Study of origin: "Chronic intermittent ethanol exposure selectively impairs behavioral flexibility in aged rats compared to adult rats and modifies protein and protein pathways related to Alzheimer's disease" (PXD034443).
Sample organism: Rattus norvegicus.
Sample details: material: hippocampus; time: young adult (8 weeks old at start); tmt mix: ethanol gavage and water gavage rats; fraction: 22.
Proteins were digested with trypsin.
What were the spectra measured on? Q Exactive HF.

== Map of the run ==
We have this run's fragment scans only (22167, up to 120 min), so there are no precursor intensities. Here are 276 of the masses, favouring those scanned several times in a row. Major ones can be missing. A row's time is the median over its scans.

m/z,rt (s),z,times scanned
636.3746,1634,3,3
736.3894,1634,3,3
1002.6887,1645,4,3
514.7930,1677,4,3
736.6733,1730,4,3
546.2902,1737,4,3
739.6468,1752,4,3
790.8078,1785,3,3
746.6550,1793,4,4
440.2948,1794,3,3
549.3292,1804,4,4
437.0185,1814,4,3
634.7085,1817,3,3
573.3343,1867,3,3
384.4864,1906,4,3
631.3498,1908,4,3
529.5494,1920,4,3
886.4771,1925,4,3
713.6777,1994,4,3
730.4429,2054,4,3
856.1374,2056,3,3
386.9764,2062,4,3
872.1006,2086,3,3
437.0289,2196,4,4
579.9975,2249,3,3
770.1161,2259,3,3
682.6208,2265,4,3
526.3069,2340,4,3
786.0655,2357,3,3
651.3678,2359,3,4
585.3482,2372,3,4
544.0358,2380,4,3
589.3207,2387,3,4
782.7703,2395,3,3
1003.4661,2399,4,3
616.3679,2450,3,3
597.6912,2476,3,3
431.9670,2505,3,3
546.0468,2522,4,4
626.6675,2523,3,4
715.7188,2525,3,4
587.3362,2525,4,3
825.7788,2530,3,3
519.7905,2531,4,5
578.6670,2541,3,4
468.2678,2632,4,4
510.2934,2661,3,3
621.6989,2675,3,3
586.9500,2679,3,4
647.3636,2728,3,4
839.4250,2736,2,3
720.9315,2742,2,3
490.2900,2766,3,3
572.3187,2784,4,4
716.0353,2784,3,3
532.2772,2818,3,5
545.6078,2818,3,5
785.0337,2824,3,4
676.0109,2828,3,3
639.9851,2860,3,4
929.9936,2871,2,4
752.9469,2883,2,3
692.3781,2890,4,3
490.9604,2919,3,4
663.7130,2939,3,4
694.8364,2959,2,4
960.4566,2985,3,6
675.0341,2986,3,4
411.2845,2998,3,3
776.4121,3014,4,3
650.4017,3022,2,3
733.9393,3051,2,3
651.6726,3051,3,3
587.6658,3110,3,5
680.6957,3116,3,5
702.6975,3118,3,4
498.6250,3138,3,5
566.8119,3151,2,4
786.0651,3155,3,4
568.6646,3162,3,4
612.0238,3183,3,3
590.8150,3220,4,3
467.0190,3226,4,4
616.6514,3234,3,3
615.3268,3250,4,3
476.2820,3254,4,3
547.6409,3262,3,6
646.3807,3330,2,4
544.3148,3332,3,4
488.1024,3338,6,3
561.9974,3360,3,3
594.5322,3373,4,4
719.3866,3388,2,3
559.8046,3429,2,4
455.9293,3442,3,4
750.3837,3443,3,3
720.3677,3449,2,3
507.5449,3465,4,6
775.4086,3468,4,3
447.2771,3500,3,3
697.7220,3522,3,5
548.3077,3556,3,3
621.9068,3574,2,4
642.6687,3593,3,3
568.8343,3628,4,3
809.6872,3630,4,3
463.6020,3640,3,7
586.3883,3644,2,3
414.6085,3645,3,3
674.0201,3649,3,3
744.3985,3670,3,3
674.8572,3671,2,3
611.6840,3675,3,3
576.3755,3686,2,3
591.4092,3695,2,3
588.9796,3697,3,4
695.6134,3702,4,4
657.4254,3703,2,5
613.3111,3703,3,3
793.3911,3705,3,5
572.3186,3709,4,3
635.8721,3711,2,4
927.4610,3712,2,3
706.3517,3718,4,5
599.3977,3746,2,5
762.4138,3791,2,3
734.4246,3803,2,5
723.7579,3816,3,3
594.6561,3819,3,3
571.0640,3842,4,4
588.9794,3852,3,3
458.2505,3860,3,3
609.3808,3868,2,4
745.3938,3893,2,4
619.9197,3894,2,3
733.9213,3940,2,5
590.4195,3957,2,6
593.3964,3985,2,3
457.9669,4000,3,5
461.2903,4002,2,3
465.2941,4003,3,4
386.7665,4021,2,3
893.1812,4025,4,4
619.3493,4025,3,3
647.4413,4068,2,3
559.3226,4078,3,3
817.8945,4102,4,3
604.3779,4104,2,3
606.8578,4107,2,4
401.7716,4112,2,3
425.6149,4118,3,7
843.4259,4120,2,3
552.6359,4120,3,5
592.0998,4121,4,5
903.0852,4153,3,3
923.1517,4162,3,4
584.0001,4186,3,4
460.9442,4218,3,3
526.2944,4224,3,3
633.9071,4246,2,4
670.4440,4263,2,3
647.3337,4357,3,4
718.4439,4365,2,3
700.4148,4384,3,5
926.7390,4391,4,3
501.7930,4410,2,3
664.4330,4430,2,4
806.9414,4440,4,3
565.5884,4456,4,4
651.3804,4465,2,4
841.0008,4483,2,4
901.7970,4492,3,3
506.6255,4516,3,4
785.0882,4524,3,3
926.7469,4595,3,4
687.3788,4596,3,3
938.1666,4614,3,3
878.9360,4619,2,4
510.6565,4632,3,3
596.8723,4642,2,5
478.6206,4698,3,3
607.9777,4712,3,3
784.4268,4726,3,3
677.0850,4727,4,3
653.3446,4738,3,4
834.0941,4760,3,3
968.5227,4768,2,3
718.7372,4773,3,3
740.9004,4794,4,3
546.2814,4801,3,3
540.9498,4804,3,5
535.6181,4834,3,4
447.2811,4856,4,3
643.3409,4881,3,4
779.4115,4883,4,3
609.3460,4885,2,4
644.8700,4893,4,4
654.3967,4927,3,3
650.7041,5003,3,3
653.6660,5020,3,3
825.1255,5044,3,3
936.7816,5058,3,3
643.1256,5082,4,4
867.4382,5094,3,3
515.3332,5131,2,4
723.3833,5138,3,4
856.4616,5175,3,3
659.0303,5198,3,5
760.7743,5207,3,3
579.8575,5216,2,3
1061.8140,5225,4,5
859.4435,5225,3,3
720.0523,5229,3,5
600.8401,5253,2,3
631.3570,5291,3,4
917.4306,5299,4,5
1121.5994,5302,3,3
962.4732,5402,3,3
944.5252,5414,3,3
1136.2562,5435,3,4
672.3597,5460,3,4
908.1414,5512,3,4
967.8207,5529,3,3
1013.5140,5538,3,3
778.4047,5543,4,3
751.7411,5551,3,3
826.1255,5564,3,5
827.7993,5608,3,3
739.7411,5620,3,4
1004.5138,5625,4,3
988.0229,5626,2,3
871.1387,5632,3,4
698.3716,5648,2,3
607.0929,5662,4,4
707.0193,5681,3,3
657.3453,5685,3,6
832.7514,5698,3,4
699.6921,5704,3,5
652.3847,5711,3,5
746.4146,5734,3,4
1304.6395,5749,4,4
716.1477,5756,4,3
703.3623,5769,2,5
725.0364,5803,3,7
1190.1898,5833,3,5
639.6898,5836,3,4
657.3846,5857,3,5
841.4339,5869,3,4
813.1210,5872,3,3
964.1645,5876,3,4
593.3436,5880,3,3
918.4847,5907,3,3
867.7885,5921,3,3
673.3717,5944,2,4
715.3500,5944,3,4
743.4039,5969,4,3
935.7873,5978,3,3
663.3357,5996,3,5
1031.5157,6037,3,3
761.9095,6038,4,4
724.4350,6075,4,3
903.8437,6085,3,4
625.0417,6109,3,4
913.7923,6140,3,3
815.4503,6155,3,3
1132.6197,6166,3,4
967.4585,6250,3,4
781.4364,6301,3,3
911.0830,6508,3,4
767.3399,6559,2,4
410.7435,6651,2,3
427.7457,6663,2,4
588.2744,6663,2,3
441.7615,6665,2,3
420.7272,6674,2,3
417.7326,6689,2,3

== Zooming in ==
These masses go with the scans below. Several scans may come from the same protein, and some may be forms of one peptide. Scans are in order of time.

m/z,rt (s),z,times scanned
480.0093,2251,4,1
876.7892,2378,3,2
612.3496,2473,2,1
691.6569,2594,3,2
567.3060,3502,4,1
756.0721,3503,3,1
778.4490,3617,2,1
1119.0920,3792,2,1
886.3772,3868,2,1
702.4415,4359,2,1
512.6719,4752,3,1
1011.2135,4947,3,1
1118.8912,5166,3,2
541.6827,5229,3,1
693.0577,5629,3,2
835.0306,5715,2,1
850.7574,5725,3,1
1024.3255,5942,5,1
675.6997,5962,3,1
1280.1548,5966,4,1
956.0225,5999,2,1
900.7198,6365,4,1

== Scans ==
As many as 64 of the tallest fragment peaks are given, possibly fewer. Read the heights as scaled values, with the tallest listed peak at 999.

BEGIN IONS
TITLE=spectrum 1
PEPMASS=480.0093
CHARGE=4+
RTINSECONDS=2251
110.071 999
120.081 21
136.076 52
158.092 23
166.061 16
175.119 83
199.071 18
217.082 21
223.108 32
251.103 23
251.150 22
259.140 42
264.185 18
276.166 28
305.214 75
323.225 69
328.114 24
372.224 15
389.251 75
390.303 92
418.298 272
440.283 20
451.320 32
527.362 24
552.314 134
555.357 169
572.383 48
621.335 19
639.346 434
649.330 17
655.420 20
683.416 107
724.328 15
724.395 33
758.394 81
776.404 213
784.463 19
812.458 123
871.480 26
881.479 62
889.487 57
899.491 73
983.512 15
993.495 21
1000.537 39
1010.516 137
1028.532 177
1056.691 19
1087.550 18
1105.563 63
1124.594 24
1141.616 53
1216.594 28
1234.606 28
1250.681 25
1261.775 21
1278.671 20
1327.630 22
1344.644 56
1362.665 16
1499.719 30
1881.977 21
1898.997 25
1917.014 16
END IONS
Best candidate: [+304.2071]-IHQESELHSYLTR
Estimated confidence: very strong, 99%
Could also be: nothing close
Protein: E3 ubiquitin-protein ligase CHIP (Stub1, A6HD62)
Peak labels: imm(H) 110.07, imm(Y) 136.08, y(1)-NH3 158.09, y(1) 175.12, internal ES-H2O 199.07, internal ES 217.08, internal SY-CO 223.11, internal SY 251.10, internal LH 251.15, y(2)-NH3 259.14, y(2) 276.17, cleaved tag 305.21, y(3)-NH3 372.22, y(3) 389.25, a(1) 390.30, b(1) 418.30, a(2) 527.36, y(4) 552.31, b(2) 555.36, y(5)-H2O 621.34, y(5) 639.35, a(3) 655.42, b(3) 683.42, y(6)-H2O 758.39, y(6) 776.40, a(4) 784.46, b(4) 812.46, y(7)-H2O 871.48, b(5)-H2O 881.48, y(7) 889.49, b(5) 899.49, a(6) 1000.54, b(6)-H2O 1010.52, b(6) 1028.53, y(9)-H2O 1087.55, y(9) 1105.56, b(7)-NH3 1124.59, b(7) 1141.62, y(10)-H2O 1216.59, y(10) 1234.61, a(8) 1250.68, b(8) 1278.67, y(11)-H2O 1344.64, y(11) 1362.67, y(12) 1499.72, parent 1917.01

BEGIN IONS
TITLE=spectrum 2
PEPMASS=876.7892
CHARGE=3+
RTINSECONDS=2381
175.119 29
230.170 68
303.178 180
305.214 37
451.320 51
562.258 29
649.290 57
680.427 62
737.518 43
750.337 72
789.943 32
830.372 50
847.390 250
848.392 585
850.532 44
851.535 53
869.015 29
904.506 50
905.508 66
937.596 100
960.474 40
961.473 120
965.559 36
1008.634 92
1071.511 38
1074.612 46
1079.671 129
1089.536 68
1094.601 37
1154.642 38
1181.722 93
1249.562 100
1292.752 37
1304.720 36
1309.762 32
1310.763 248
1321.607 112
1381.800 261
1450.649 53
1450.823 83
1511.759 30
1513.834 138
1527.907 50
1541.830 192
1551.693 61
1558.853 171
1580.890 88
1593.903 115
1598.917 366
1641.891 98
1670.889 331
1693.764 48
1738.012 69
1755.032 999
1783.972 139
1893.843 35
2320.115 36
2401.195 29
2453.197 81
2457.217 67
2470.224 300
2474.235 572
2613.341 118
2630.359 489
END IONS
Best candidate: [+304.2071]-K[+304.2071]AEAATEAC[+57.0215]QLPTSSGDAGR
Estimated confidence: strong, 90%
Could also be: nothing close
Protein: DCN1-like protein 3 (Dcun1d3, Q4V8B2)
Peak labels: y(1) 175.12, y(3) 303.18, cleaved tag 305.21, y(6) 562.26, y(7) 649.29, b(1) 737.52, y(8) 750.34, y(9) 847.39, b(3) 937.60, y(10) 960.47, b(4) 1008.63, y(11)-NH3 1071.51, b(5) 1079.67, b(7) 1309.76

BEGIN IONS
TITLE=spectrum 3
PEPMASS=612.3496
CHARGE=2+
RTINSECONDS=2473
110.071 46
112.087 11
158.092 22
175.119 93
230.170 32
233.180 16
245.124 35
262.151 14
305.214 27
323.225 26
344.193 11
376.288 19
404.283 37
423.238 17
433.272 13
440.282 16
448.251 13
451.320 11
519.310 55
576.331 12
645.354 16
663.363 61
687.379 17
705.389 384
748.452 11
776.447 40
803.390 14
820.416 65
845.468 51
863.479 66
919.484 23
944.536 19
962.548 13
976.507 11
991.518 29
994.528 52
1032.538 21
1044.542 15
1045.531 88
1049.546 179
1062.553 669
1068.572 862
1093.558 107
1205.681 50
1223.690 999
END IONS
Best candidate: [+304.2071]-VN[+0.9840]GSLSVSR
Estimated confidence: very strong, 99%
Could also be: nothing close
Protein: Protein phosphatase 1E (Ppm1e, Q80Z30)
Peak labels: imm(R-NH3) 112.09, y(1)-NH3 158.09, y(1) 175.12, y(2)-NH3 245.12, y(2) 262.15, cleaved tag 305.21, y(3)-NH3 344.19, a(1) 376.29, b(1) 404.28, y(4) 448.25, b(2) 519.31, b(3) 576.33, b(4)-H2O 645.35, b(4) 663.36, y(7)-H2O 687.38, y(7) 705.39, a(5) 748.45, b(5) 776.45, y(8)-NH3 803.39, y(8) 820.42, b(6)-H2O 845.47, b(6) 863.48, b(7)-H2O 944.54, b(7) 962.55, parent 1223.69

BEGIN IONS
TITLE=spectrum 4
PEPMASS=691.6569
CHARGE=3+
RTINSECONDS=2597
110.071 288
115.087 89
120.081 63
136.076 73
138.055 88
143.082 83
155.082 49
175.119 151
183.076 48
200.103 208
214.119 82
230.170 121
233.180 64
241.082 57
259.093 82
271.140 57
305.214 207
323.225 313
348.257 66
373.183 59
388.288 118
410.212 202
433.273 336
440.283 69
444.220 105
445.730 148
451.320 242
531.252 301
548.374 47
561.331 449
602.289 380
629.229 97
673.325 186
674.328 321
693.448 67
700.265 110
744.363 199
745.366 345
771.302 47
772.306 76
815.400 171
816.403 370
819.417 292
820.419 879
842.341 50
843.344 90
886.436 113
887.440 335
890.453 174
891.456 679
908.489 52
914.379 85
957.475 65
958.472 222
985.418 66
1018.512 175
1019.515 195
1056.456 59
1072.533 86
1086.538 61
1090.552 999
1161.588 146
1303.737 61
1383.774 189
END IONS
Best candidate: [+304.2071]-QQEEAQAAAAAASAES[+79.9663]R
Estimated confidence: strong, 95%
Could also be: nothing close
Protein: Sodium channel protein type 2 subunit alpha (Scn2a, P04775)
Peak labels: y(1) 175.12, internal AAA 214.12, internal AQA 271.14, cleaved tag 305.21, y(3)-H3PO4 373.18, b(1) 433.27, y(4)-H3PO4 444.22, y(5)-H3PO4 531.25, b(2) 561.33, y(6)-H3PO4 602.29, y(5) 629.23, y(7)-H3PO4 673.33, y(6) 700.27, y(8)-H3PO4 744.36, y(7) 771.30, y(9)-H3PO4 815.40, b(4) 819.42, y(8) 842.34, y(10)-H3PO4 886.44, b(5) 890.45, y(11)-H3PO4 957.48, b(6) 1018.51, b(6) 13C 1019.52

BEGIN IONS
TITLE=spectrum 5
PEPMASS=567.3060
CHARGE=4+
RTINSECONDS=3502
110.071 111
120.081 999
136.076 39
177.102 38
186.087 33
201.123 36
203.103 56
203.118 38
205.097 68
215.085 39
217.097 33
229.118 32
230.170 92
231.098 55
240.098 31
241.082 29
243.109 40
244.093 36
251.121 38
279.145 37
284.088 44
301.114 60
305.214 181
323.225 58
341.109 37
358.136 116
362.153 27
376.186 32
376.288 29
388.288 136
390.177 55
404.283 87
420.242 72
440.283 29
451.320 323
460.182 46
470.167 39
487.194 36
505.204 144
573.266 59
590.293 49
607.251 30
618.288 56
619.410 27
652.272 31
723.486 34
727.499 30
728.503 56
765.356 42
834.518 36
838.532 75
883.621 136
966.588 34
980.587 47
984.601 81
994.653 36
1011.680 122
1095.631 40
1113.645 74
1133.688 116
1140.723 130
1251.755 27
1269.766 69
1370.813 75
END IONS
Best candidate: FGGQDIFMTEEQK[+304.2071]K[+304.2071]
Estimated confidence: very strong, 99%
Could also be: nothing close
Protein: Sodium channel protein type 2 subunit alpha (Scn2a, P04775) (or a close relative)
Peak labels: imm(F) 120.08, a(2) 177.10, internal GQ 186.09, internal DI-CO 201.12, internal TE-CO 203.10, b(2) 205.10, internal DI 229.12, internal TE 231.10, internal GGQ 243.11, internal QD 244.09, internal GQD 301.11, cleaved tag 305.21, internal GGQD 358.14, internal DIF 376.19, b(4) 390.18, y(1) 451.32, b(5)-H2O 487.19, b(5) 505.20, a(6) 590.29, b(6) 618.29, b(7) 765.36, y(2) 883.62, y(3)-NH3 994.65, y(3) 1011.68, y(4) 1140.72, y(5)-H2O 1251.76, y(5) 1269.77, y(6) 1370.81

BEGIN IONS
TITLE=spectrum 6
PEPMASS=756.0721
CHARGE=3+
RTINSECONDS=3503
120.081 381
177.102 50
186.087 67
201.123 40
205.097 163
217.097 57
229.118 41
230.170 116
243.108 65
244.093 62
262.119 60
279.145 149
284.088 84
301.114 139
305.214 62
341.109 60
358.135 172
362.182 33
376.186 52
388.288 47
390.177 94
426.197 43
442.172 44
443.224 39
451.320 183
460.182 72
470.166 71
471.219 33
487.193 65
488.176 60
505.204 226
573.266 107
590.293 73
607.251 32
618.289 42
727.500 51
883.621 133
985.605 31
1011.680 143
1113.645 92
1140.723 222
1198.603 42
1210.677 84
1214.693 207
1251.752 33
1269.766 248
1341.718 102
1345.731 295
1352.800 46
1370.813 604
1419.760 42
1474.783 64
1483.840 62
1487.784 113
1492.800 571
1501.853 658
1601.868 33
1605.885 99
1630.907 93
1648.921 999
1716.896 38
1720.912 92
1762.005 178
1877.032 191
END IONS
The same neutral mass as scan 5, in a different charge state and at about the same time. The peaks in common include that scan's b(5), b(6), y(1), y(2), y(3), y(4), y(5) and y(6).
Best candidate: FGGQDIFMTEEQK[+304.2071]K[+304.2071]
Estimated confidence: very strong, 99%
Could also be: nothing close
Protein: Sodium channel protein type 2 subunit alpha (Scn2a, P04775) (or a close relative)
Peak labels: imm(F) 120.08, a(2) 177.10, internal GQ 186.09, internal DI-CO 201.12, b(2) 205.10, internal DI 229.12, internal GGQ 243.11, internal QD 244.09, b(3) 262.12, internal GQD 301.11, cleaved tag 305.21, internal GGQD 358.14, a(4) 362.18, internal DIF 376.19, b(4) 390.18, y(1) 451.32, b(5)-H2O 487.19, b(5)-NH3 488.18, b(5) 505.20, a(6) 590.29, b(6) 618.29, y(2) 883.62, y(3) 1011.68, y(4) 1140.72, y(5)-H2O 1251.75, y(5) 1269.77, y(6)-H2O 1352.80, y(6) 1370.81, y(7)-H2O 1483.84, y(7) 1501.85, y(8)-H2O 1630.91, y(8) 1648.92, y(9) 1762.01, y(10) 1877.03

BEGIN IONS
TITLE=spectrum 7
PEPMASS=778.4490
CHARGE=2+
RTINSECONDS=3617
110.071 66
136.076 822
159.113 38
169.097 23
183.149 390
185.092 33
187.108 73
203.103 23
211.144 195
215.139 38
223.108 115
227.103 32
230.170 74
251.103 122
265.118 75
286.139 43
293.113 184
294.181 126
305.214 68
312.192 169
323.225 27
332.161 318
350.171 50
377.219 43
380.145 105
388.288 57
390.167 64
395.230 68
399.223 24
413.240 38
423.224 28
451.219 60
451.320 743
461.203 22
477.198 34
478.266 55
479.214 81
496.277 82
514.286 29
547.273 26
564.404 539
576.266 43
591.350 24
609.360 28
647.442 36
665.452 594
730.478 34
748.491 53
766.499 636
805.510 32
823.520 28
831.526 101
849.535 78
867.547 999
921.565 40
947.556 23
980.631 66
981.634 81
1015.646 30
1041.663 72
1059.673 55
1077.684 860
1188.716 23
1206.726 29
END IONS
Best candidate: VSYEPITTTLK[+304.2071]
Estimated confidence: very strong, 99%
Could also be: nothing close
Protein: Sodium channel protein type 2 subunit alpha (Scn2a, P04775) (or a close relative)
Peak labels: imm(Y) 136.08, a(2) 159.11, b(2)-H2O 169.10, internal PI-CO 183.15, internal TT-H2O 185.09, b(2) 187.11, internal TT 203.10, internal PI 211.14, internal IT 215.14, internal SY-CO 223.11, internal EP 227.10, internal SY 251.10, internal YE-CO 265.12, internal YE 293.11, internal PIT-H2O 294.18, cleaved tag 305.21, internal PIT 312.19, b(3)-H2O 332.16, b(3) 350.17, internal SYE 380.15, internal YEP 390.17, internal PITT 413.24, a(4) 451.22, y(1) 451.32, b(4)-H2O 461.20, internal SYEP 477.20, b(4) 479.21, internal PITTT 514.29, y(2) 564.40, b(5) 576.27, y(3)-H2O 647.44, y(3) 665.45, y(4)-H2O 748.49, y(4) 766.50, y(5)-H2O 849.54, y(5) 867.55, y(6) 980.63, y(6) 13C 981.63, y(7)-H2O 1059.67, y(7) 1077.68, y(8)-H2O 1188.72, y(8) 1206.73

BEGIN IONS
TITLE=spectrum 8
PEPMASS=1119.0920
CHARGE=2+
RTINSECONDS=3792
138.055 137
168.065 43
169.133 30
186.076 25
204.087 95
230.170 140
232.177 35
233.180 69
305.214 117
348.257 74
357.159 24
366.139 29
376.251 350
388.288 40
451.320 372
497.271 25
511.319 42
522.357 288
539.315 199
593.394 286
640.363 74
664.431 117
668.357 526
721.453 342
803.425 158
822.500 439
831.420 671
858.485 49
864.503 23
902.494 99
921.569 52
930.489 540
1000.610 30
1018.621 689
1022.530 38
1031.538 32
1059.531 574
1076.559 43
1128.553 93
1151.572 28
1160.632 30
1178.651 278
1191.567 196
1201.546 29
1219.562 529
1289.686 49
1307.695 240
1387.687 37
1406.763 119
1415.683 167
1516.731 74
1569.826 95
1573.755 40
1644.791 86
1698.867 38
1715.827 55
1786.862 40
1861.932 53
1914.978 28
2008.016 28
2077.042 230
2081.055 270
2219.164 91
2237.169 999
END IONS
Best candidate: [+304.2071]-AYEYVEC[+57.0215]PVTGAAAK[+304.2071]
Estimated confidence: very strong, 99%
Could also be: nothing close
Protein: Holocytochrome c-type synthase (Hccs, D3ZL85)
Peak labels: cleaved tag 305.21, a(1) 348.26, internal C[+57.0215]PV 357.16, b(1) 376.25, y(1) 451.32, internal PVTGAA 497.27, a(2) 511.32, y(2) 522.36, b(2) 539.32, y(3) 593.39, a(3) 640.36, y(4) 664.43, b(3) 668.36, y(5) 721.45, a(4) 803.43, y(6) 822.50, b(4) 831.42, a(5) 902.49, y(7) 921.57, b(5) 930.49, y(8)-H2O 1000.61, y(8) 1018.62, a(6) 1031.54, b(6) 1059.53, y(9)-H2O 1160.63, y(9) 1178.65, a(7) 1191.57, b(7)-H2O 1201.55, b(7) 1219.56, y(10)-H2O 1289.69, y(10) 1307.70, a(9) 1387.69, y(11) 1406.76, b(9) 1415.68, b(10) 1516.73, y(12) 1569.83, b(11) 1573.76, b(12) 1644.79, y(13) 1698.87, b(13) 1715.83, b(14) 1786.86, y(14) 1861.93, parent 2237.17

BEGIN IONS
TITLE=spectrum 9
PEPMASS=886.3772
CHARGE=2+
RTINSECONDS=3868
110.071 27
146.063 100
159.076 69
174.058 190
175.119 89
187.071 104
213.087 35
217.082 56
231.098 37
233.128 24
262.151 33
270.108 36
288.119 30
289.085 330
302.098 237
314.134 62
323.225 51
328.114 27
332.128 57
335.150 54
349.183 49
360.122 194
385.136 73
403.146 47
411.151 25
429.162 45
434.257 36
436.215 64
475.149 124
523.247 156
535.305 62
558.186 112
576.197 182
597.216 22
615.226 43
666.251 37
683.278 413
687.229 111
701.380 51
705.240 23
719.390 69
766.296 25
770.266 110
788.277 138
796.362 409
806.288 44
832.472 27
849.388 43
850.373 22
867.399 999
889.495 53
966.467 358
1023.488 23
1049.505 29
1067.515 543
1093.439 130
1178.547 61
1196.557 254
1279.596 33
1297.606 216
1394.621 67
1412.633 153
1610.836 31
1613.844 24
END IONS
Best candidate: [+42.0106]-MDADTETVALC[+57.0215]SSSSR
Estimated confidence: very strong, 99%
Could also be: nothing close
Protein: GTP-binding protein REM 2 (Rem2, Q9WTY2)
Peak labels: a(1) 146.06, internal DA-CO 159.08, b(1) 174.06, y(1) 175.12, internal DA 187.07, internal TE-H2O 213.09, internal DT 217.08, internal TE 231.10, y(2) 262.15, internal ADT-H2O 270.11, internal ADT 288.12, b(2) 289.09, internal DAD 302.10, a(3) 332.13, y(3) 349.18, b(3) 360.12, internal DADT 403.15, y(4) 436.22, b(4) 475.15, y(5) 523.25, b(5)-H2O 558.19, b(5) 576.20, y(6)-NH3 666.25, y(6) 683.28, b(6)-H2O 687.23, b(6) 705.24, b(7)-H2O 788.28, y(7) 796.36, b(7) 806.29, y(8)-H2O 849.39, y(8)-NH3 850.37, y(8) 867.40, y(9) 966.47, y(10)-H2O 1049.51, y(10) 1067.52, y(11)-H2O 1178.55, y(11) 1196.56, y(12)-H2O 1279.60, y(12) 1297.61, y(13)-H2O 1394.62, y(13) 1412.63

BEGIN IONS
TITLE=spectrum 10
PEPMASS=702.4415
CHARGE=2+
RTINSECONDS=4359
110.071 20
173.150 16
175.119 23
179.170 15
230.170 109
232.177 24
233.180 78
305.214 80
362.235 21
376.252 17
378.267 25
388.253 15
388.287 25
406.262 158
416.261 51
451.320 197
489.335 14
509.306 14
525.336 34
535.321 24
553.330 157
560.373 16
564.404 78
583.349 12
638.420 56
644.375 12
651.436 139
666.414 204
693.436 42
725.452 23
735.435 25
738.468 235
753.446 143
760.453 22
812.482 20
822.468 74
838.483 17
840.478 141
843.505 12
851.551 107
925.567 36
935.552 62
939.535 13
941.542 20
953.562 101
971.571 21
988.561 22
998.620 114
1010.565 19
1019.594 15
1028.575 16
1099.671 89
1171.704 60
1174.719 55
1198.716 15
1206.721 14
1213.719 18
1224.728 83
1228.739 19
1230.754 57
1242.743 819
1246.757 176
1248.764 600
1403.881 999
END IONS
Best candidate: [+304.2071]-TFLSSLK[+304.2071]
Estimated confidence: very strong, 99%
Could also be: nothing close
Protein: CKLF-like MARVEL transmembrane domain containing 5 (Cmtm5, D3ZQ46)
Peak labels: cleaved tag 305.21, a(1) 378.27, b(1) 406.26, y(1) 451.32, a(2) 525.34, b(2)-H2O 535.32, b(2) 553.33, y(2) 564.40, a(3) 638.42, y(3) 651.44, b(3) 666.41, parent-H2O++ 693.44, a(4) 725.45, b(4)-H2O 735.44, y(4) 738.47, b(4) 753.45, a(5) 812.48, b(5)-H2O 822.47, b(5) 840.48, y(5) 851.55, a(6) 925.57, b(6)-H2O 935.55, b(6) 953.56, y(6) 998.62, parent 1403.88

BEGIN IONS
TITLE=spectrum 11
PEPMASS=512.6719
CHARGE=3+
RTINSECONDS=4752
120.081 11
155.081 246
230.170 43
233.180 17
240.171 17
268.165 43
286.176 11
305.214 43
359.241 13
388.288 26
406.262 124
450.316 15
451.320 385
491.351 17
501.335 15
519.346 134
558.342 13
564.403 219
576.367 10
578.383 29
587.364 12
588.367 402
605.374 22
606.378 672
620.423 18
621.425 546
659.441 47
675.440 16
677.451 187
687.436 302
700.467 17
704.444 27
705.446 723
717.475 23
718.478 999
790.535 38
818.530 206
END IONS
Best candidate: [+304.2071]-TISVIPGLK[+304.2071]
Estimated confidence: very strong, 99%
Could also be: nothing close
Protein: Sodium channel protein type 2 subunit alpha (Scn2a, P04775) (or a close relative)
Peak labels: internal PG 155.08, internal IPG 268.17, cleaved tag 305.21, b(1) 406.26, y(1) 451.32, a(2) 491.35, b(2)-H2O 501.34, b(2) 519.35, y(2) 564.40, a(3) 578.38, b(3)-H2O 588.37, b(3) 606.38, y(3) 621.43, a(4) 677.45, b(4)-H2O 687.44, y(4)-H2O 700.47, b(4) 705.45, y(4) 718.48, a(5) 790.54, b(5) 818.53

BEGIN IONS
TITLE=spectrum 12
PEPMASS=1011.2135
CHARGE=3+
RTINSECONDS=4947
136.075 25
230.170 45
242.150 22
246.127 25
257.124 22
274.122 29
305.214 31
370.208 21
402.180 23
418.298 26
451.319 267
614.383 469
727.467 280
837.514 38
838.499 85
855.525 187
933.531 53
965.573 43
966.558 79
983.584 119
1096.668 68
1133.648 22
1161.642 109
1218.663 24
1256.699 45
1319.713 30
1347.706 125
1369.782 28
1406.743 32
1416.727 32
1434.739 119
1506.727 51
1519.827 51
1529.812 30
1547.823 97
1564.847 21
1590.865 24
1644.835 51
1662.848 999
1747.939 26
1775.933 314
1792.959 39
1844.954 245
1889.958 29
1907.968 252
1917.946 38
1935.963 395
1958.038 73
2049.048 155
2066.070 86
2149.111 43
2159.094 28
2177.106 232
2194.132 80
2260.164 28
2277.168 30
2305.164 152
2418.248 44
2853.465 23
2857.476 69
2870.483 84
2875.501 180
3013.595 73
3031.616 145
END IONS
Best candidate: [+304.2071]-ITREEVEGESLDLC[+57.0215]LQQLYK[+304.2071]
Estimated confidence: very strong, 99%
Could also be: nothing close
Protein: Protein phosphatase 1E (Ppm1e, Q80Z30)
Peak labels: imm(Y) 136.08, internal LQ 242.15, internal LC[+57.0215]-CO 246.13, internal QQ 257.12, internal LC[+57.0215] 274.12, cleaved tag 305.21, internal LQQ 370.21, internal C[+57.0215]LQ 402.18, b(1) 418.30, y(1) 451.32, y(2) 614.38, y(3) 727.47, y(4)-H2O 837.51, y(4)-NH3 838.50, y(4) 855.53, b(5) 933.53, y(5)-NH3 966.56, y(5) 983.58, y(6) 1096.67, a(7) 1133.65, b(7) 1161.64, b(8) 1218.66, y(7) 1256.70, a(9) 1319.71, b(9) 1347.71, y(8) 1369.78, a(10) 1406.74, b(10)-H2O 1416.73, b(10) 1434.74, a(11) 1519.83, b(11)-H2O 1529.81, b(11) 1547.82, b(12)-H2O 1644.84, b(12) 1662.85, a(13) 1747.94, b(13) 1775.93, a(14) 1907.97, b(14)-H2O 1917.95, b(14) 1935.96, b(15) 2049.05, a(16) 2149.11, b(16)-H2O 2159.09, b(16) 2177.11, a(17) 2277.17, b(17) 2305.16, b(18) 2418.25, parent 3031.62

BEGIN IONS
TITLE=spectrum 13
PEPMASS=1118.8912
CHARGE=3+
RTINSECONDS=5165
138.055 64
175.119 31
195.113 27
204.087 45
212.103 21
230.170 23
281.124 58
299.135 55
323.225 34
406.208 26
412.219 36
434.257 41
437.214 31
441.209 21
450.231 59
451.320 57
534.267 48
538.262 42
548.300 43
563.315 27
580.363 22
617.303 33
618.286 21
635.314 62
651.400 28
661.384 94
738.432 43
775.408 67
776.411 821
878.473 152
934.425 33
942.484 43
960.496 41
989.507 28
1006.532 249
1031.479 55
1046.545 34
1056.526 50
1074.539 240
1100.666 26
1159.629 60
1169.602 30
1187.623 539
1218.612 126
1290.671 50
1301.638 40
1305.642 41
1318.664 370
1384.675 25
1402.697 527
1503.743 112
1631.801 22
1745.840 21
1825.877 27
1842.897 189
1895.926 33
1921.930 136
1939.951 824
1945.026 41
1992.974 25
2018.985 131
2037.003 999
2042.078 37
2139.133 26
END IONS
Best candidate: [+304.2071]-ENLDPSNLMPPPNQTPSPDQPFALSTSR
Estimated confidence: very strong, 99%
Could also be: nothing close
Protein: Holocytochrome c-type synthase (Hccs, D3ZL85)
Peak labels: y(1) 175.12, internal PP 195.11, internal PN 212.10, internal PSN-H2O 281.12, internal PSN 299.14, internal PPPN 406.21, internal PSNL 412.22, b(1) 434.26, internal PPNQ 437.21, internal PNQT 441.21, y(4) 450.23, internal PPPNQ 534.27, internal PPNQT 538.26, b(2) 548.30, y(5) 563.32, internal PPPNQT 635.31, b(3) 661.38, b(4) 776.41, y(8) 878.47, b(6)-H2O 942.48, b(6) 960.50, y(9)-NH3 989.51, y(9) 1006.53, a(7) 1046.55, b(7)-H2O 1056.53, b(7) 1074.54, a(8) 1159.63, b(8)-H2O 1169.60, b(8) 1187.62, y(11) 1218.61, a(9) 1290.67, b(9)-NH3 1301.64, y(12) 1305.64, b(9) 1318.66, y(13)-H2O 1384.68, y(13) 1402.70, y(14) 1503.74, y(15) 1631.80, y(16) 1745.84, y(17)-NH3 1825.88, y(17) 1842.90, y(18)-H2O 1921.93, y(18) 1939.95, y(19)-H2O 2018.99, y(19) 2037.00

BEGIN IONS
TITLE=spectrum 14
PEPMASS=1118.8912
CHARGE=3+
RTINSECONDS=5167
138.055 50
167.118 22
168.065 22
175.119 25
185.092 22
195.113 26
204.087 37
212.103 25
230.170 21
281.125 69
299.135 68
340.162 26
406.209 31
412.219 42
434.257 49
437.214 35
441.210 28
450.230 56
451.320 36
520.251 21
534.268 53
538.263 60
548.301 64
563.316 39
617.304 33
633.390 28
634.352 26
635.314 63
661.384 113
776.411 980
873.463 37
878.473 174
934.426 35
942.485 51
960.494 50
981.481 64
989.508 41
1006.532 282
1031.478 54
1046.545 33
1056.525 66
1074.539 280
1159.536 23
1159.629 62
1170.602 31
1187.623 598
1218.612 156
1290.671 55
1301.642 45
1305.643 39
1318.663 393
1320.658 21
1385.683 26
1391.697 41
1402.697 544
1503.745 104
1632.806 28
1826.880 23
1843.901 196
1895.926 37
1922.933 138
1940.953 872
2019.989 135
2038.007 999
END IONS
The same precursor as scan 13 and at about the same time. Recurring here: scan 13's y(4), y(5), y(8), y(9), y(11), y(12), y(13) and y(14).
Best candidate: [+304.2071]-ENLDPSNLMPPPNQTPSPDQPFALSTSR
Estimated confidence: very strong, 99%
Could also be: nothing close
Protein: Holocytochrome c-type synthase (Hccs, D3ZL85)
Peak labels: internal PP-CO 167.12, y(1) 175.12, internal PS 185.09, internal PP 195.11, internal PN 212.10, internal PSN-H2O 281.13, internal PSN 299.14, internal PNQ 340.16, internal PPPN 406.21, internal PSNL 412.22, b(1) 434.26, internal PPNQ 437.21, internal PNQT 441.21, y(4) 450.23, internal PPPNQ 534.27, internal PPNQT 538.26, b(2) 548.30, y(5) 563.32, a(3) 633.39, y(6) 634.35, internal PPPNQT 635.31, b(3) 661.38, b(4) 776.41, b(5) 873.46, y(8) 878.47, b(6)-H2O 942.49, b(6) 960.49, y(9)-NH3 989.51, y(9) 1006.53, a(7) 1046.55, b(7)-H2O 1056.53, b(7) 1074.54, a(8) 1159.63, b(8)-NH3 1170.60, b(8) 1187.62, y(11) 1218.61, a(9) 1290.67, b(9)-NH3 1301.64, y(12) 1305.64, b(9) 1318.66, y(13) 1402.70, y(14) 1503.75, y(18)-NH3 1922.93, y(19)-NH3 2019.99

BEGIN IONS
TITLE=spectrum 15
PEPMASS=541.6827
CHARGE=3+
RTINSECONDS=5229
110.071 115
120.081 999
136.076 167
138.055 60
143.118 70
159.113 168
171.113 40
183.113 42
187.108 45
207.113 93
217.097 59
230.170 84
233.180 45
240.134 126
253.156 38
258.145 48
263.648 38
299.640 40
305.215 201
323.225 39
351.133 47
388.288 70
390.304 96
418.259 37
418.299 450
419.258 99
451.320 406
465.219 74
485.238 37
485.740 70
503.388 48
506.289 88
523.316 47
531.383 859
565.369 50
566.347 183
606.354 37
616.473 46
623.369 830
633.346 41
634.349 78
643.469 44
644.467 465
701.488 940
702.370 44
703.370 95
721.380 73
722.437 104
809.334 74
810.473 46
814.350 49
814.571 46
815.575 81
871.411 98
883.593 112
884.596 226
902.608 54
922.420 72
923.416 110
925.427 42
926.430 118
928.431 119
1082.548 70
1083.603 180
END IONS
Best candidate: [+304.2071]-LLIGLSVGDK[+304.2071]
Estimated confidence: very strong, 99%
Could also be: nothing close
Protein: Ribosomal protein S6 kinase related (Bltp2, F1LSX1)
Peak labels: internal IG-CO 143.12, internal SV-CO 159.11, internal IG 171.11, internal SV 187.11, internal GLS-H2O 240.13, internal GLS 258.15, cleaved tag 305.22, a(1) 390.30, b(1) 418.30, y(1) 451.32, a(2) 503.39, b(2) 531.38, y(2) 566.35, a(3) 616.47, y(3) 623.37, b(3) 644.47, b(4) 701.49, y(4) 722.44, b(5) 814.57, b(6)-H2O 883.59

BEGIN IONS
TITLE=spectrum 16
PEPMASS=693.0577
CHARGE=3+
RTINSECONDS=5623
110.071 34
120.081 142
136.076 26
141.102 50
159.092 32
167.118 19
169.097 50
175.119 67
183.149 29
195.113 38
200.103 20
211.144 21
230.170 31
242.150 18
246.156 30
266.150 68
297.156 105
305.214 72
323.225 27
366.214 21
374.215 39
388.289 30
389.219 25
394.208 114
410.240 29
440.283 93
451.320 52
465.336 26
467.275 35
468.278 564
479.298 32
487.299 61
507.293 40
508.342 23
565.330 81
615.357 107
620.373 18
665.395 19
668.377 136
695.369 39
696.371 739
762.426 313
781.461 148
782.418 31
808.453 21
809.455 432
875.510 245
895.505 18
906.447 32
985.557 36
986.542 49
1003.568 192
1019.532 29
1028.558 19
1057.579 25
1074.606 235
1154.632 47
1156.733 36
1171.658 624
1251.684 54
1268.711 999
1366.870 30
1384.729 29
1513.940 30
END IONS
Best candidate: [+304.2071]-YPMIPPAQLFQLQAR
Estimated confidence: very strong, 99%
Could also be: nothing close
Protein: BTB/POZ domain-containing protein 17 (Btbd17, A6HKJ0)
Peak labels: imm(F) 120.08, imm(Y) 136.08, internal PA-CO 141.10, internal PP-CO 167.12, internal PA 169.10, y(1) 175.12, internal IP-CO 183.15, internal PP 195.11, internal AQ 200.10, internal IP 211.14, internal QL 242.15, y(2) 246.16, internal PPA 266.15, internal PAQ 297.16, cleaved tag 305.21, y(3) 374.22, internal QLF 389.22, internal PPAQ 394.21, internal PAQL 410.24, a(1) 440.28, b(1) 468.28, y(4) 487.30, internal PPAQL 507.29, b(2) 565.33, y(5) 615.36, a(3) 668.38, b(3) 696.37, y(6) 762.43, a(4) 781.46, b(4) 809.46, y(7) 875.51, b(6)-H2O 985.56, y(8)-NH3 986.54, b(6) 1003.57, y(9)-NH3 1057.58, b(7) 1074.61, y(10)-NH3 1154.63, y(10) 1171.66, y(11)-NH3 1251.68, y(11) 1268.71

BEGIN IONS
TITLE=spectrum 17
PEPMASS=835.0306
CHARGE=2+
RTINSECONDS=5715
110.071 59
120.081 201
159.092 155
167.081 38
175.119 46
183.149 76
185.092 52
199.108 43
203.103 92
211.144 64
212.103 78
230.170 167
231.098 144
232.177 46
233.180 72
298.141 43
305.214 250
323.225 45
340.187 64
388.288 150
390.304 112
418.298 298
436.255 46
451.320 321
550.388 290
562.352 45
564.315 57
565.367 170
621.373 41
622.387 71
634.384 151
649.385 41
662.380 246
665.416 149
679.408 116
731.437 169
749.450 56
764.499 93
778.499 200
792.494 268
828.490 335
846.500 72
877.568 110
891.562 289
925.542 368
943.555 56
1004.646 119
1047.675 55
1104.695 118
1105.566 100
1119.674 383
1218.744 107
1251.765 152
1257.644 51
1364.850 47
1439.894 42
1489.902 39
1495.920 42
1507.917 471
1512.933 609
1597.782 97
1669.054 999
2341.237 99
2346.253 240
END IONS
Best candidate: [+304.2071]-LFGGLVLDVK[+304.2071]
Estimated confidence: very strong, 99%
Could also be: nothing close
Protein: Electroneutral sodium bicarbonate exchanger 1 (Slc4a8, Q6RVG2)
Peak labels: imm(F) 120.08, cleaved tag 305.21, a(1) 390.30, b(1) 418.30, y(1) 451.32, y(2) 550.39, b(2) 565.37, b(3) 622.39, y(3) 665.42, b(4) 679.41, a(5) 764.50, y(4) 778.50, b(5) 792.49, y(5) 877.57, b(6) 891.56, b(7) 1004.65, y(7) 1047.68, y(8) 1104.70, b(8) 1119.67, b(9) 1218.74, y(9) 1251.77, parent 1669.05

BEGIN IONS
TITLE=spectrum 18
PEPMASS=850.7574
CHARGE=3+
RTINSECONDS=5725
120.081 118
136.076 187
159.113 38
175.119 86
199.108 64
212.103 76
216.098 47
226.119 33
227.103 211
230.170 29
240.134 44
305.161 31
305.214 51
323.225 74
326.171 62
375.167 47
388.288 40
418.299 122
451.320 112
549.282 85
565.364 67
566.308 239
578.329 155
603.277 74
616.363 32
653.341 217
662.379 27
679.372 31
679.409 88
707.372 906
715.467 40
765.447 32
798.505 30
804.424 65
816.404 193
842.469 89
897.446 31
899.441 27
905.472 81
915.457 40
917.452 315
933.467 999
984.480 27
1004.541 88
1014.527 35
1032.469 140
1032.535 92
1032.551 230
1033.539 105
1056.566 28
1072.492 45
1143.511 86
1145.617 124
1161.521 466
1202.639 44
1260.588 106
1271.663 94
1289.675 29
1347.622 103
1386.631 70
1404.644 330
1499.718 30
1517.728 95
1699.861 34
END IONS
Best candidate: [+304.2071]-LC[+57.0215]EPEVLGSVEDTYSPFFR at M+1
Estimated confidence: very strong, 99%
Could also be: nothing close
Protein: Zinc finger CCCH domain-containing protein 14 (Zc3h14, Q7TMD5)
Peak labels: imm(F) 120.08, imm(Y) 136.08, y(1) 175.12, internal EP-CO 199.11, internal EP 227.10, y(2)-NH3 305.16, cleaved tag 305.21, internal PEV 326.17, b(1) 418.30, y(4)-NH3 549.28, y(4) 566.31, b(2) 578.33, y(5) 653.34, a(3) 679.37, b(3) 707.37, b(4) 804.42, y(6) 816.40, y(7)-H2O 899.44, a(5) 905.47, b(5)-H2O 915.46, y(7) 917.45, b(5) 933.47, a(6) 1004.54, b(6)-H2O 1014.53, y(8) 1032.47, b(6) 1032.54, b(6) 13C 1033.54, y(9)-H2O 1143.51, b(7) 1145.62, y(9) 1161.52, b(8) 1202.64, y(10) 1260.59, b(9)-H2O 1271.66, b(9) 1289.68, y(11) 1347.62, y(12)-H2O 1386.63, y(12) 1404.64, y(13)-H2O 1499.72, y(13) 1517.73

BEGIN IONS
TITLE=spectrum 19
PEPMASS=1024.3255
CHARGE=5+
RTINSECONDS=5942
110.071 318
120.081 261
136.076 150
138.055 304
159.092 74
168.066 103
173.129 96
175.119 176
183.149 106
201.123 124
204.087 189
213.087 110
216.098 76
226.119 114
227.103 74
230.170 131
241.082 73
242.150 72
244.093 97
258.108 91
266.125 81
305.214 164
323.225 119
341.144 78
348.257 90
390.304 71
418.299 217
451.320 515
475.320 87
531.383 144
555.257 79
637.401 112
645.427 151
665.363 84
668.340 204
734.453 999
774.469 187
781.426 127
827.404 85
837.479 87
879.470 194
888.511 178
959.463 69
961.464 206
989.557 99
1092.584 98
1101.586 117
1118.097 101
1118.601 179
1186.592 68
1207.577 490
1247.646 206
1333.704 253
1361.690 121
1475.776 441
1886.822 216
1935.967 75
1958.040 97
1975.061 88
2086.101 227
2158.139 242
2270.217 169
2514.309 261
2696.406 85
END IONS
Best candidate: [+304.2071]-ILNENTEENLFVVHQAIQDLSLQETSAEDTVFQEGHPWK[+304.2071]
Estimated confidence: strong, 90%
Could also be: nothing close
Protein: Ermin (Ermn, Q5RJL0)
Peak labels: imm(H) 110.07, imm(F) 120.08, imm(W) 159.09, cleaved tag 305.21, a(1) 390.30, b(1) 418.30, y(1) 451.32, b(2) 531.38, y(2) 637.40, b(3) 645.43, y(3) 734.45, b(4) 774.47, b(5) 888.51, y(14)-NH3++ 959.46, b(6) 989.56, b(7) 1118.60, b(8) 1247.65, b(9) 1361.69

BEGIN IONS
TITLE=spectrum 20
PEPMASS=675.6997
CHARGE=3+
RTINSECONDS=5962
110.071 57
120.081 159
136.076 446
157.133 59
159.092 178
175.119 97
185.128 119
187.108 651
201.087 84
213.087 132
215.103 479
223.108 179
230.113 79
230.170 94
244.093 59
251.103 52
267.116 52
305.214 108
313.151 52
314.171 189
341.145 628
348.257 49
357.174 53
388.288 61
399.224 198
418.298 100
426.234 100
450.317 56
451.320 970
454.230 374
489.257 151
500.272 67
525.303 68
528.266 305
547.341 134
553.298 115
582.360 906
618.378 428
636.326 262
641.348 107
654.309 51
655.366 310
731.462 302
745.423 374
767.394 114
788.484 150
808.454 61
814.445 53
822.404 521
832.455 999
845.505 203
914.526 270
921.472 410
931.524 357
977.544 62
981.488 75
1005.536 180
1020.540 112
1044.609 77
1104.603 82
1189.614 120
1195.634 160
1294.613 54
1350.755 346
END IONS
Best candidate: [+304.2071]-IEALGGC[+57.0215]VVWFGAWR
Estimated confidence: strong, 90%
Could also be: nothing close
Protein: Protein phosphatase 1E (Ppm1e, Q80Z30)
Peak labels: imm(F) 120.08, imm(W) 159.09, y(1) 175.12, cleaved tag 305.21, internal EAL 314.17, b(1) 418.30, y(4) 489.26, b(2) 547.34, b(3) 618.38, y(5) 636.33, b(4) 731.46, b(5) 788.48, y(6) 822.40, b(6) 845.51, y(7) 921.47, a(7) 977.54, b(7) 1005.54, y(8) 1020.54, b(8) 1104.60, y(11) 1294.61

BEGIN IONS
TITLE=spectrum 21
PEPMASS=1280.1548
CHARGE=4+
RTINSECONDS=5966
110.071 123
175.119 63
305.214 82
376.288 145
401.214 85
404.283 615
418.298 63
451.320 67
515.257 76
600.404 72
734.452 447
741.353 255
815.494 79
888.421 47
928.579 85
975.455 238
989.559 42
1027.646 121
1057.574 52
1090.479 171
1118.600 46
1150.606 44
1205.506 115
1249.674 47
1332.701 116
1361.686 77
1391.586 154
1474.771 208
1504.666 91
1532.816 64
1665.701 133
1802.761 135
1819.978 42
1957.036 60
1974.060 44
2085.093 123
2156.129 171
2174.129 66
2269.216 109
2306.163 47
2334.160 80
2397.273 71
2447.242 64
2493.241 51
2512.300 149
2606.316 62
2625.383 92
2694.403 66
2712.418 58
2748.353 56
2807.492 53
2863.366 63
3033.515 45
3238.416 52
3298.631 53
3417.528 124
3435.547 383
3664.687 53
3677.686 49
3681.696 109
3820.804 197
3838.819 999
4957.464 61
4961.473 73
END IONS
The same neutral mass as scan 19, in a different charge state and at about the same time. Recurring here: that scan's b(1), b(6), b(7), b(9), y(1) and y(3).
Best candidate: [+304.2071]-ILNENTEENLFVVHQAIQDLSLQETSAEDTVFQEGHPWK[+304.2071]
Estimated confidence: very strong, 99%
Could also be: nothing close
Protein: Ermin (Ermn, Q5RJL0)
Peak labels: imm(H) 110.07, cleaved tag 305.21, b(1) 418.30, y(1) 451.32, y(3) 734.45, b(6) 989.56, y(6) 1057.57, b(7) 1118.60, y(8) 1332.70, b(9) 1361.69, b(10) 1474.77, y(10) 1532.82, b(13) 1819.98, b(14) 1957.04, b(15) 2085.09, b(16) 2156.13, b(17) 2269.22, b(38)++ 2334.16, b(18) 2397.27, y(19) 2493.24, b(19) 2512.30, y(20) 2606.32, b(20) 2625.38, b(21)-H2O 2694.40, b(21) 2712.42, b(22)-H2O 2807.49, y(24) 3033.52, y(26) 3298.63
Likely interfering peptide: [+304.2071]-VPVGTGLVFDEQLNDFHC[+57.0215]LWDDSFPENPER/3 at m/z 1279.61, with y(1) 175.12, y(3) 401.21, y(4) 515.26, b(3) 600.40, y(6) 741.35, b(6) 815.49, y(7) 888.42, b(7) 928.58, y(8) 975.46, b(8) 1027.65, y(9) 1090.48, y(10) 1205.51, y(11) 1391.59, y(12) 1504.67

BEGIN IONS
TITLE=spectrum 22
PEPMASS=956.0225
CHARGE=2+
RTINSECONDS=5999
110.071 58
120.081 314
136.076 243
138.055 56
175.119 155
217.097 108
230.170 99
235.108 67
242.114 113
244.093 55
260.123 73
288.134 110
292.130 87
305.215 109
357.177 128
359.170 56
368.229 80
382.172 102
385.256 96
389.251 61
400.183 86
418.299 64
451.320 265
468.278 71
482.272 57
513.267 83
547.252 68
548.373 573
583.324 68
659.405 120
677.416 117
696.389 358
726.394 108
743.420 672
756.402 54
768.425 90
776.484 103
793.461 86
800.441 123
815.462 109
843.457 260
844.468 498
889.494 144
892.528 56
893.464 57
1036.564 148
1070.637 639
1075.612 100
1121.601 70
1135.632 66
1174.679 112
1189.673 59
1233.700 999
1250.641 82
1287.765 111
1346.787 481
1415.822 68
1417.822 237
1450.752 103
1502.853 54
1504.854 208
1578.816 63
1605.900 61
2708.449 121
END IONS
Best candidate: FSATSALYILTPFNPIR
Estimated confidence: moderate, 80%
Could also be: FSATSALYILTPFNPLR (very weak, 20%)
Leucine and isoleucine cannot be told apart here.
Protein: Sodium channel protein type 2 subunit alpha (Scn2a, P04775) (or a close relative)
Peak labels under the best match: imm(F) 120.08, imm(Y) 136.08, y(1) 175.12, b(2)-H2O 217.10, b(2) 235.11, internal SAT-H2O 242.11, internal SAT 260.12, b(3)-H2O 288.13, internal PFN 359.17, y(3)-NH3 368.23, y(3) 385.26, y(4)-NH3 482.27, b(6)-H2O 547.25, y(6)-NH3 726.39, y(6) 743.42, y(7) 844.47, y(9) 1070.64, y(10) 1233.70, y(11) 1346.79, y(12) 1417.82, y(13) 1504.85, y(14) 1605.90

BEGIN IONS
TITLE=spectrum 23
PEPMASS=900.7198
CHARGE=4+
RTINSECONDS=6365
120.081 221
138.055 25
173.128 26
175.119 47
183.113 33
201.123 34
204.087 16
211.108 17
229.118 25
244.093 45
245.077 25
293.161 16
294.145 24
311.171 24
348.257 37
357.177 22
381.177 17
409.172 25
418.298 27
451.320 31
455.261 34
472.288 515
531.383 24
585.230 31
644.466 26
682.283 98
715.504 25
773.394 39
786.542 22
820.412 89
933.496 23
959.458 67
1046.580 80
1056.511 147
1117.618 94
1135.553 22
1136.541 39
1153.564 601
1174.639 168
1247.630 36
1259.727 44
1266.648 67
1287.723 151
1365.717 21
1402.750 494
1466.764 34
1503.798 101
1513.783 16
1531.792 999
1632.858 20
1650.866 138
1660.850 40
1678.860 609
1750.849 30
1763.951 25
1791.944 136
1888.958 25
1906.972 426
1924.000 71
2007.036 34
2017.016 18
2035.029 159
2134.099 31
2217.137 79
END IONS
Best candidate: [+304.2071]-ERDDLLAGIDEFLDQVTVLPPGEWDPSIR
Estimated confidence: very strong, 99%
Could also be: nothing close
Protein: Electroneutral sodium bicarbonate exchanger 1 (Slc4a8, Q6RVG2)
Peak labels: imm(F) 120.08, internal VT-CO 173.13, y(1) 175.12, internal VT-H2O 183.11, internal VT 201.12, internal DL 229.12, internal DQ 244.09, internal DE 245.08, internal LDQ 357.18, internal PPGE 381.18, y(4)-NH3 455.26, y(4) 472.29, internal PGEWD 585.23, internal PPGEWD 682.28, y(6) 773.39, b(4) 820.41, b(5) 933.50, y(8) 959.46, b(6) 1046.58, y(9) 1056.51, b(7) 1117.62, y(10)-H2O 1135.55, y(10)-NH3 1136.54, y(10) 1153.56, b(8) 1174.64, a(9) 1259.73, y(11) 1266.65, b(9) 1287.72, y(12) 1365.72, b(10) 1402.75, y(13) 1466.76, a(11) 1503.80, b(11)-H2O 1513.78, b(11) 1531.79, a(12) 1650.87, b(12)-H2O 1660.85, b(12) 1678.86, a(13) 1763.95, b(13) 1791.94, b(14)-H2O 1888.96, b(14) 1906.97, a(15) 2007.04, b(15)-H2O 2017.02, b(15) 2035.03, b(16) 2134.10, b(17)-H2O 2217.14

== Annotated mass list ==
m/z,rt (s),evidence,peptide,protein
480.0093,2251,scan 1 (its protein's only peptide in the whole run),[+304.2071]-IHQESELHSYLTR,Stub1 (rests on one peptide)
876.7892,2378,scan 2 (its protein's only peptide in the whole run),[+304.2071]-K[+304.2071]AEAATEAC[+57.0215]QLPTSSGDAGR,Dcun1d3 (rests on one peptide)
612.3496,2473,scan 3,[+304.2071]-VN[+0.9840]GSLSVSR,Ppm1e
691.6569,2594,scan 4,[+304.2071]-QQEEAQAAAAAASAES[+79.9663]R,Scn2a
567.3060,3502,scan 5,FGGQDIFMTEEQK[+304.2071]K[+304.2071],Scn2a (or a close relative)
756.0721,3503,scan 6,FGGQDIFMTEEQK[+304.2071]K[+304.2071],Scn2a (or a close relative)
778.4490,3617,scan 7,VSYEPITTTLK[+304.2071],Scn2a (or a close relative)
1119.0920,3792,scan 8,[+304.2071]-AYEYVEC[+57.0215]PVTGAAAK[+304.2071],Hccs
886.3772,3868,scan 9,[+42.0106]-MDADTETVALC[+57.0215]SSSSR,Rem2
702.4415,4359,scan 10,[+304.2071]-TFLSSLK[+304.2071],Cmtm5
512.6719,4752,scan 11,[+304.2071]-TISVIPGLK[+304.2071],Scn2a (or a close relative)
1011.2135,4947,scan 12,[+304.2071]-ITREEVEGESLDLC[+57.0215]LQQLYK[+304.2071],Ppm1e
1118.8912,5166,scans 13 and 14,[+304.2071]-ENLDPSNLMPPPNQTPSPDQPFALSTSR,Hccs
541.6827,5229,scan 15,[+304.2071]-LLIGLSVGDK[+304.2071],Bltp2
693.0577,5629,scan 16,[+304.2071]-YPMIPPAQLFQLQAR,Btbd17
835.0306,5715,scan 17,[+304.2071]-LFGGLVLDVK[+304.2071],Slc4a8
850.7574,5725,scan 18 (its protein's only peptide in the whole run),[+304.2071]-LC[+57.0215]EPEVLGSVEDTYSPFFR at M+1,Zc3h14 (rests on one peptide)
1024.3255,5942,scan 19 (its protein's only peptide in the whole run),[+304.2071]-ILNENTEENLFVVHQAIQDLSLQETSAEDTVFQEGHPWK[+304.2071],Ermn (rests on one peptide)
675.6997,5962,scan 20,[+304.2071]-IEALGGC[+57.0215]VVWFGAWR,Ppm1e
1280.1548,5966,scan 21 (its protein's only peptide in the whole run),[+304.2071]-ILNENTEENLFVVHQAIQDLSLQETSAEDTVFQEGHPWK[+304.2071],Ermn (rests on one peptide)
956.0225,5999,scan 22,FSATSALYILTPFNPIR (I or L uncertain),Scn2a (or a close relative)
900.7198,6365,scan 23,[+304.2071]-ERDDLLAGIDEFLDQVTVLPPGEWDPSIR,Slc4a8

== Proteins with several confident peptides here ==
- Scans 3, 12 and 20: 3 peptides of Protein phosphatase 1E (Ppm1e, Q80Z30). These scans cover residues 132-151 and 375-398 of its 750 residues.
- Scans 4, 5, 6, 7, 11 and 22: 5 peptides of Sodium channel protein type 2 subunit alpha (Scn2a, P04775). These scans cover residues 103-119, 227-235, 456-472, 1483-1496 and 1891-1901 of its 2005 residues. 4 of the peptides could also come from a close relative.
- Scans 8, 13 and 14: 2 peptides of Holocytochrome c-type synthase (Hccs, D3ZL85). These scans cover residues 66-80 and 83-110 of its 274 residues.
- Scans 17 and 23: 2 peptides of Electroneutral sodium bicarbonate exchanger 1 (Slc4a8, Q6RVG2). These scans cover residues 378-406 and 451-460 of its 1092 residues.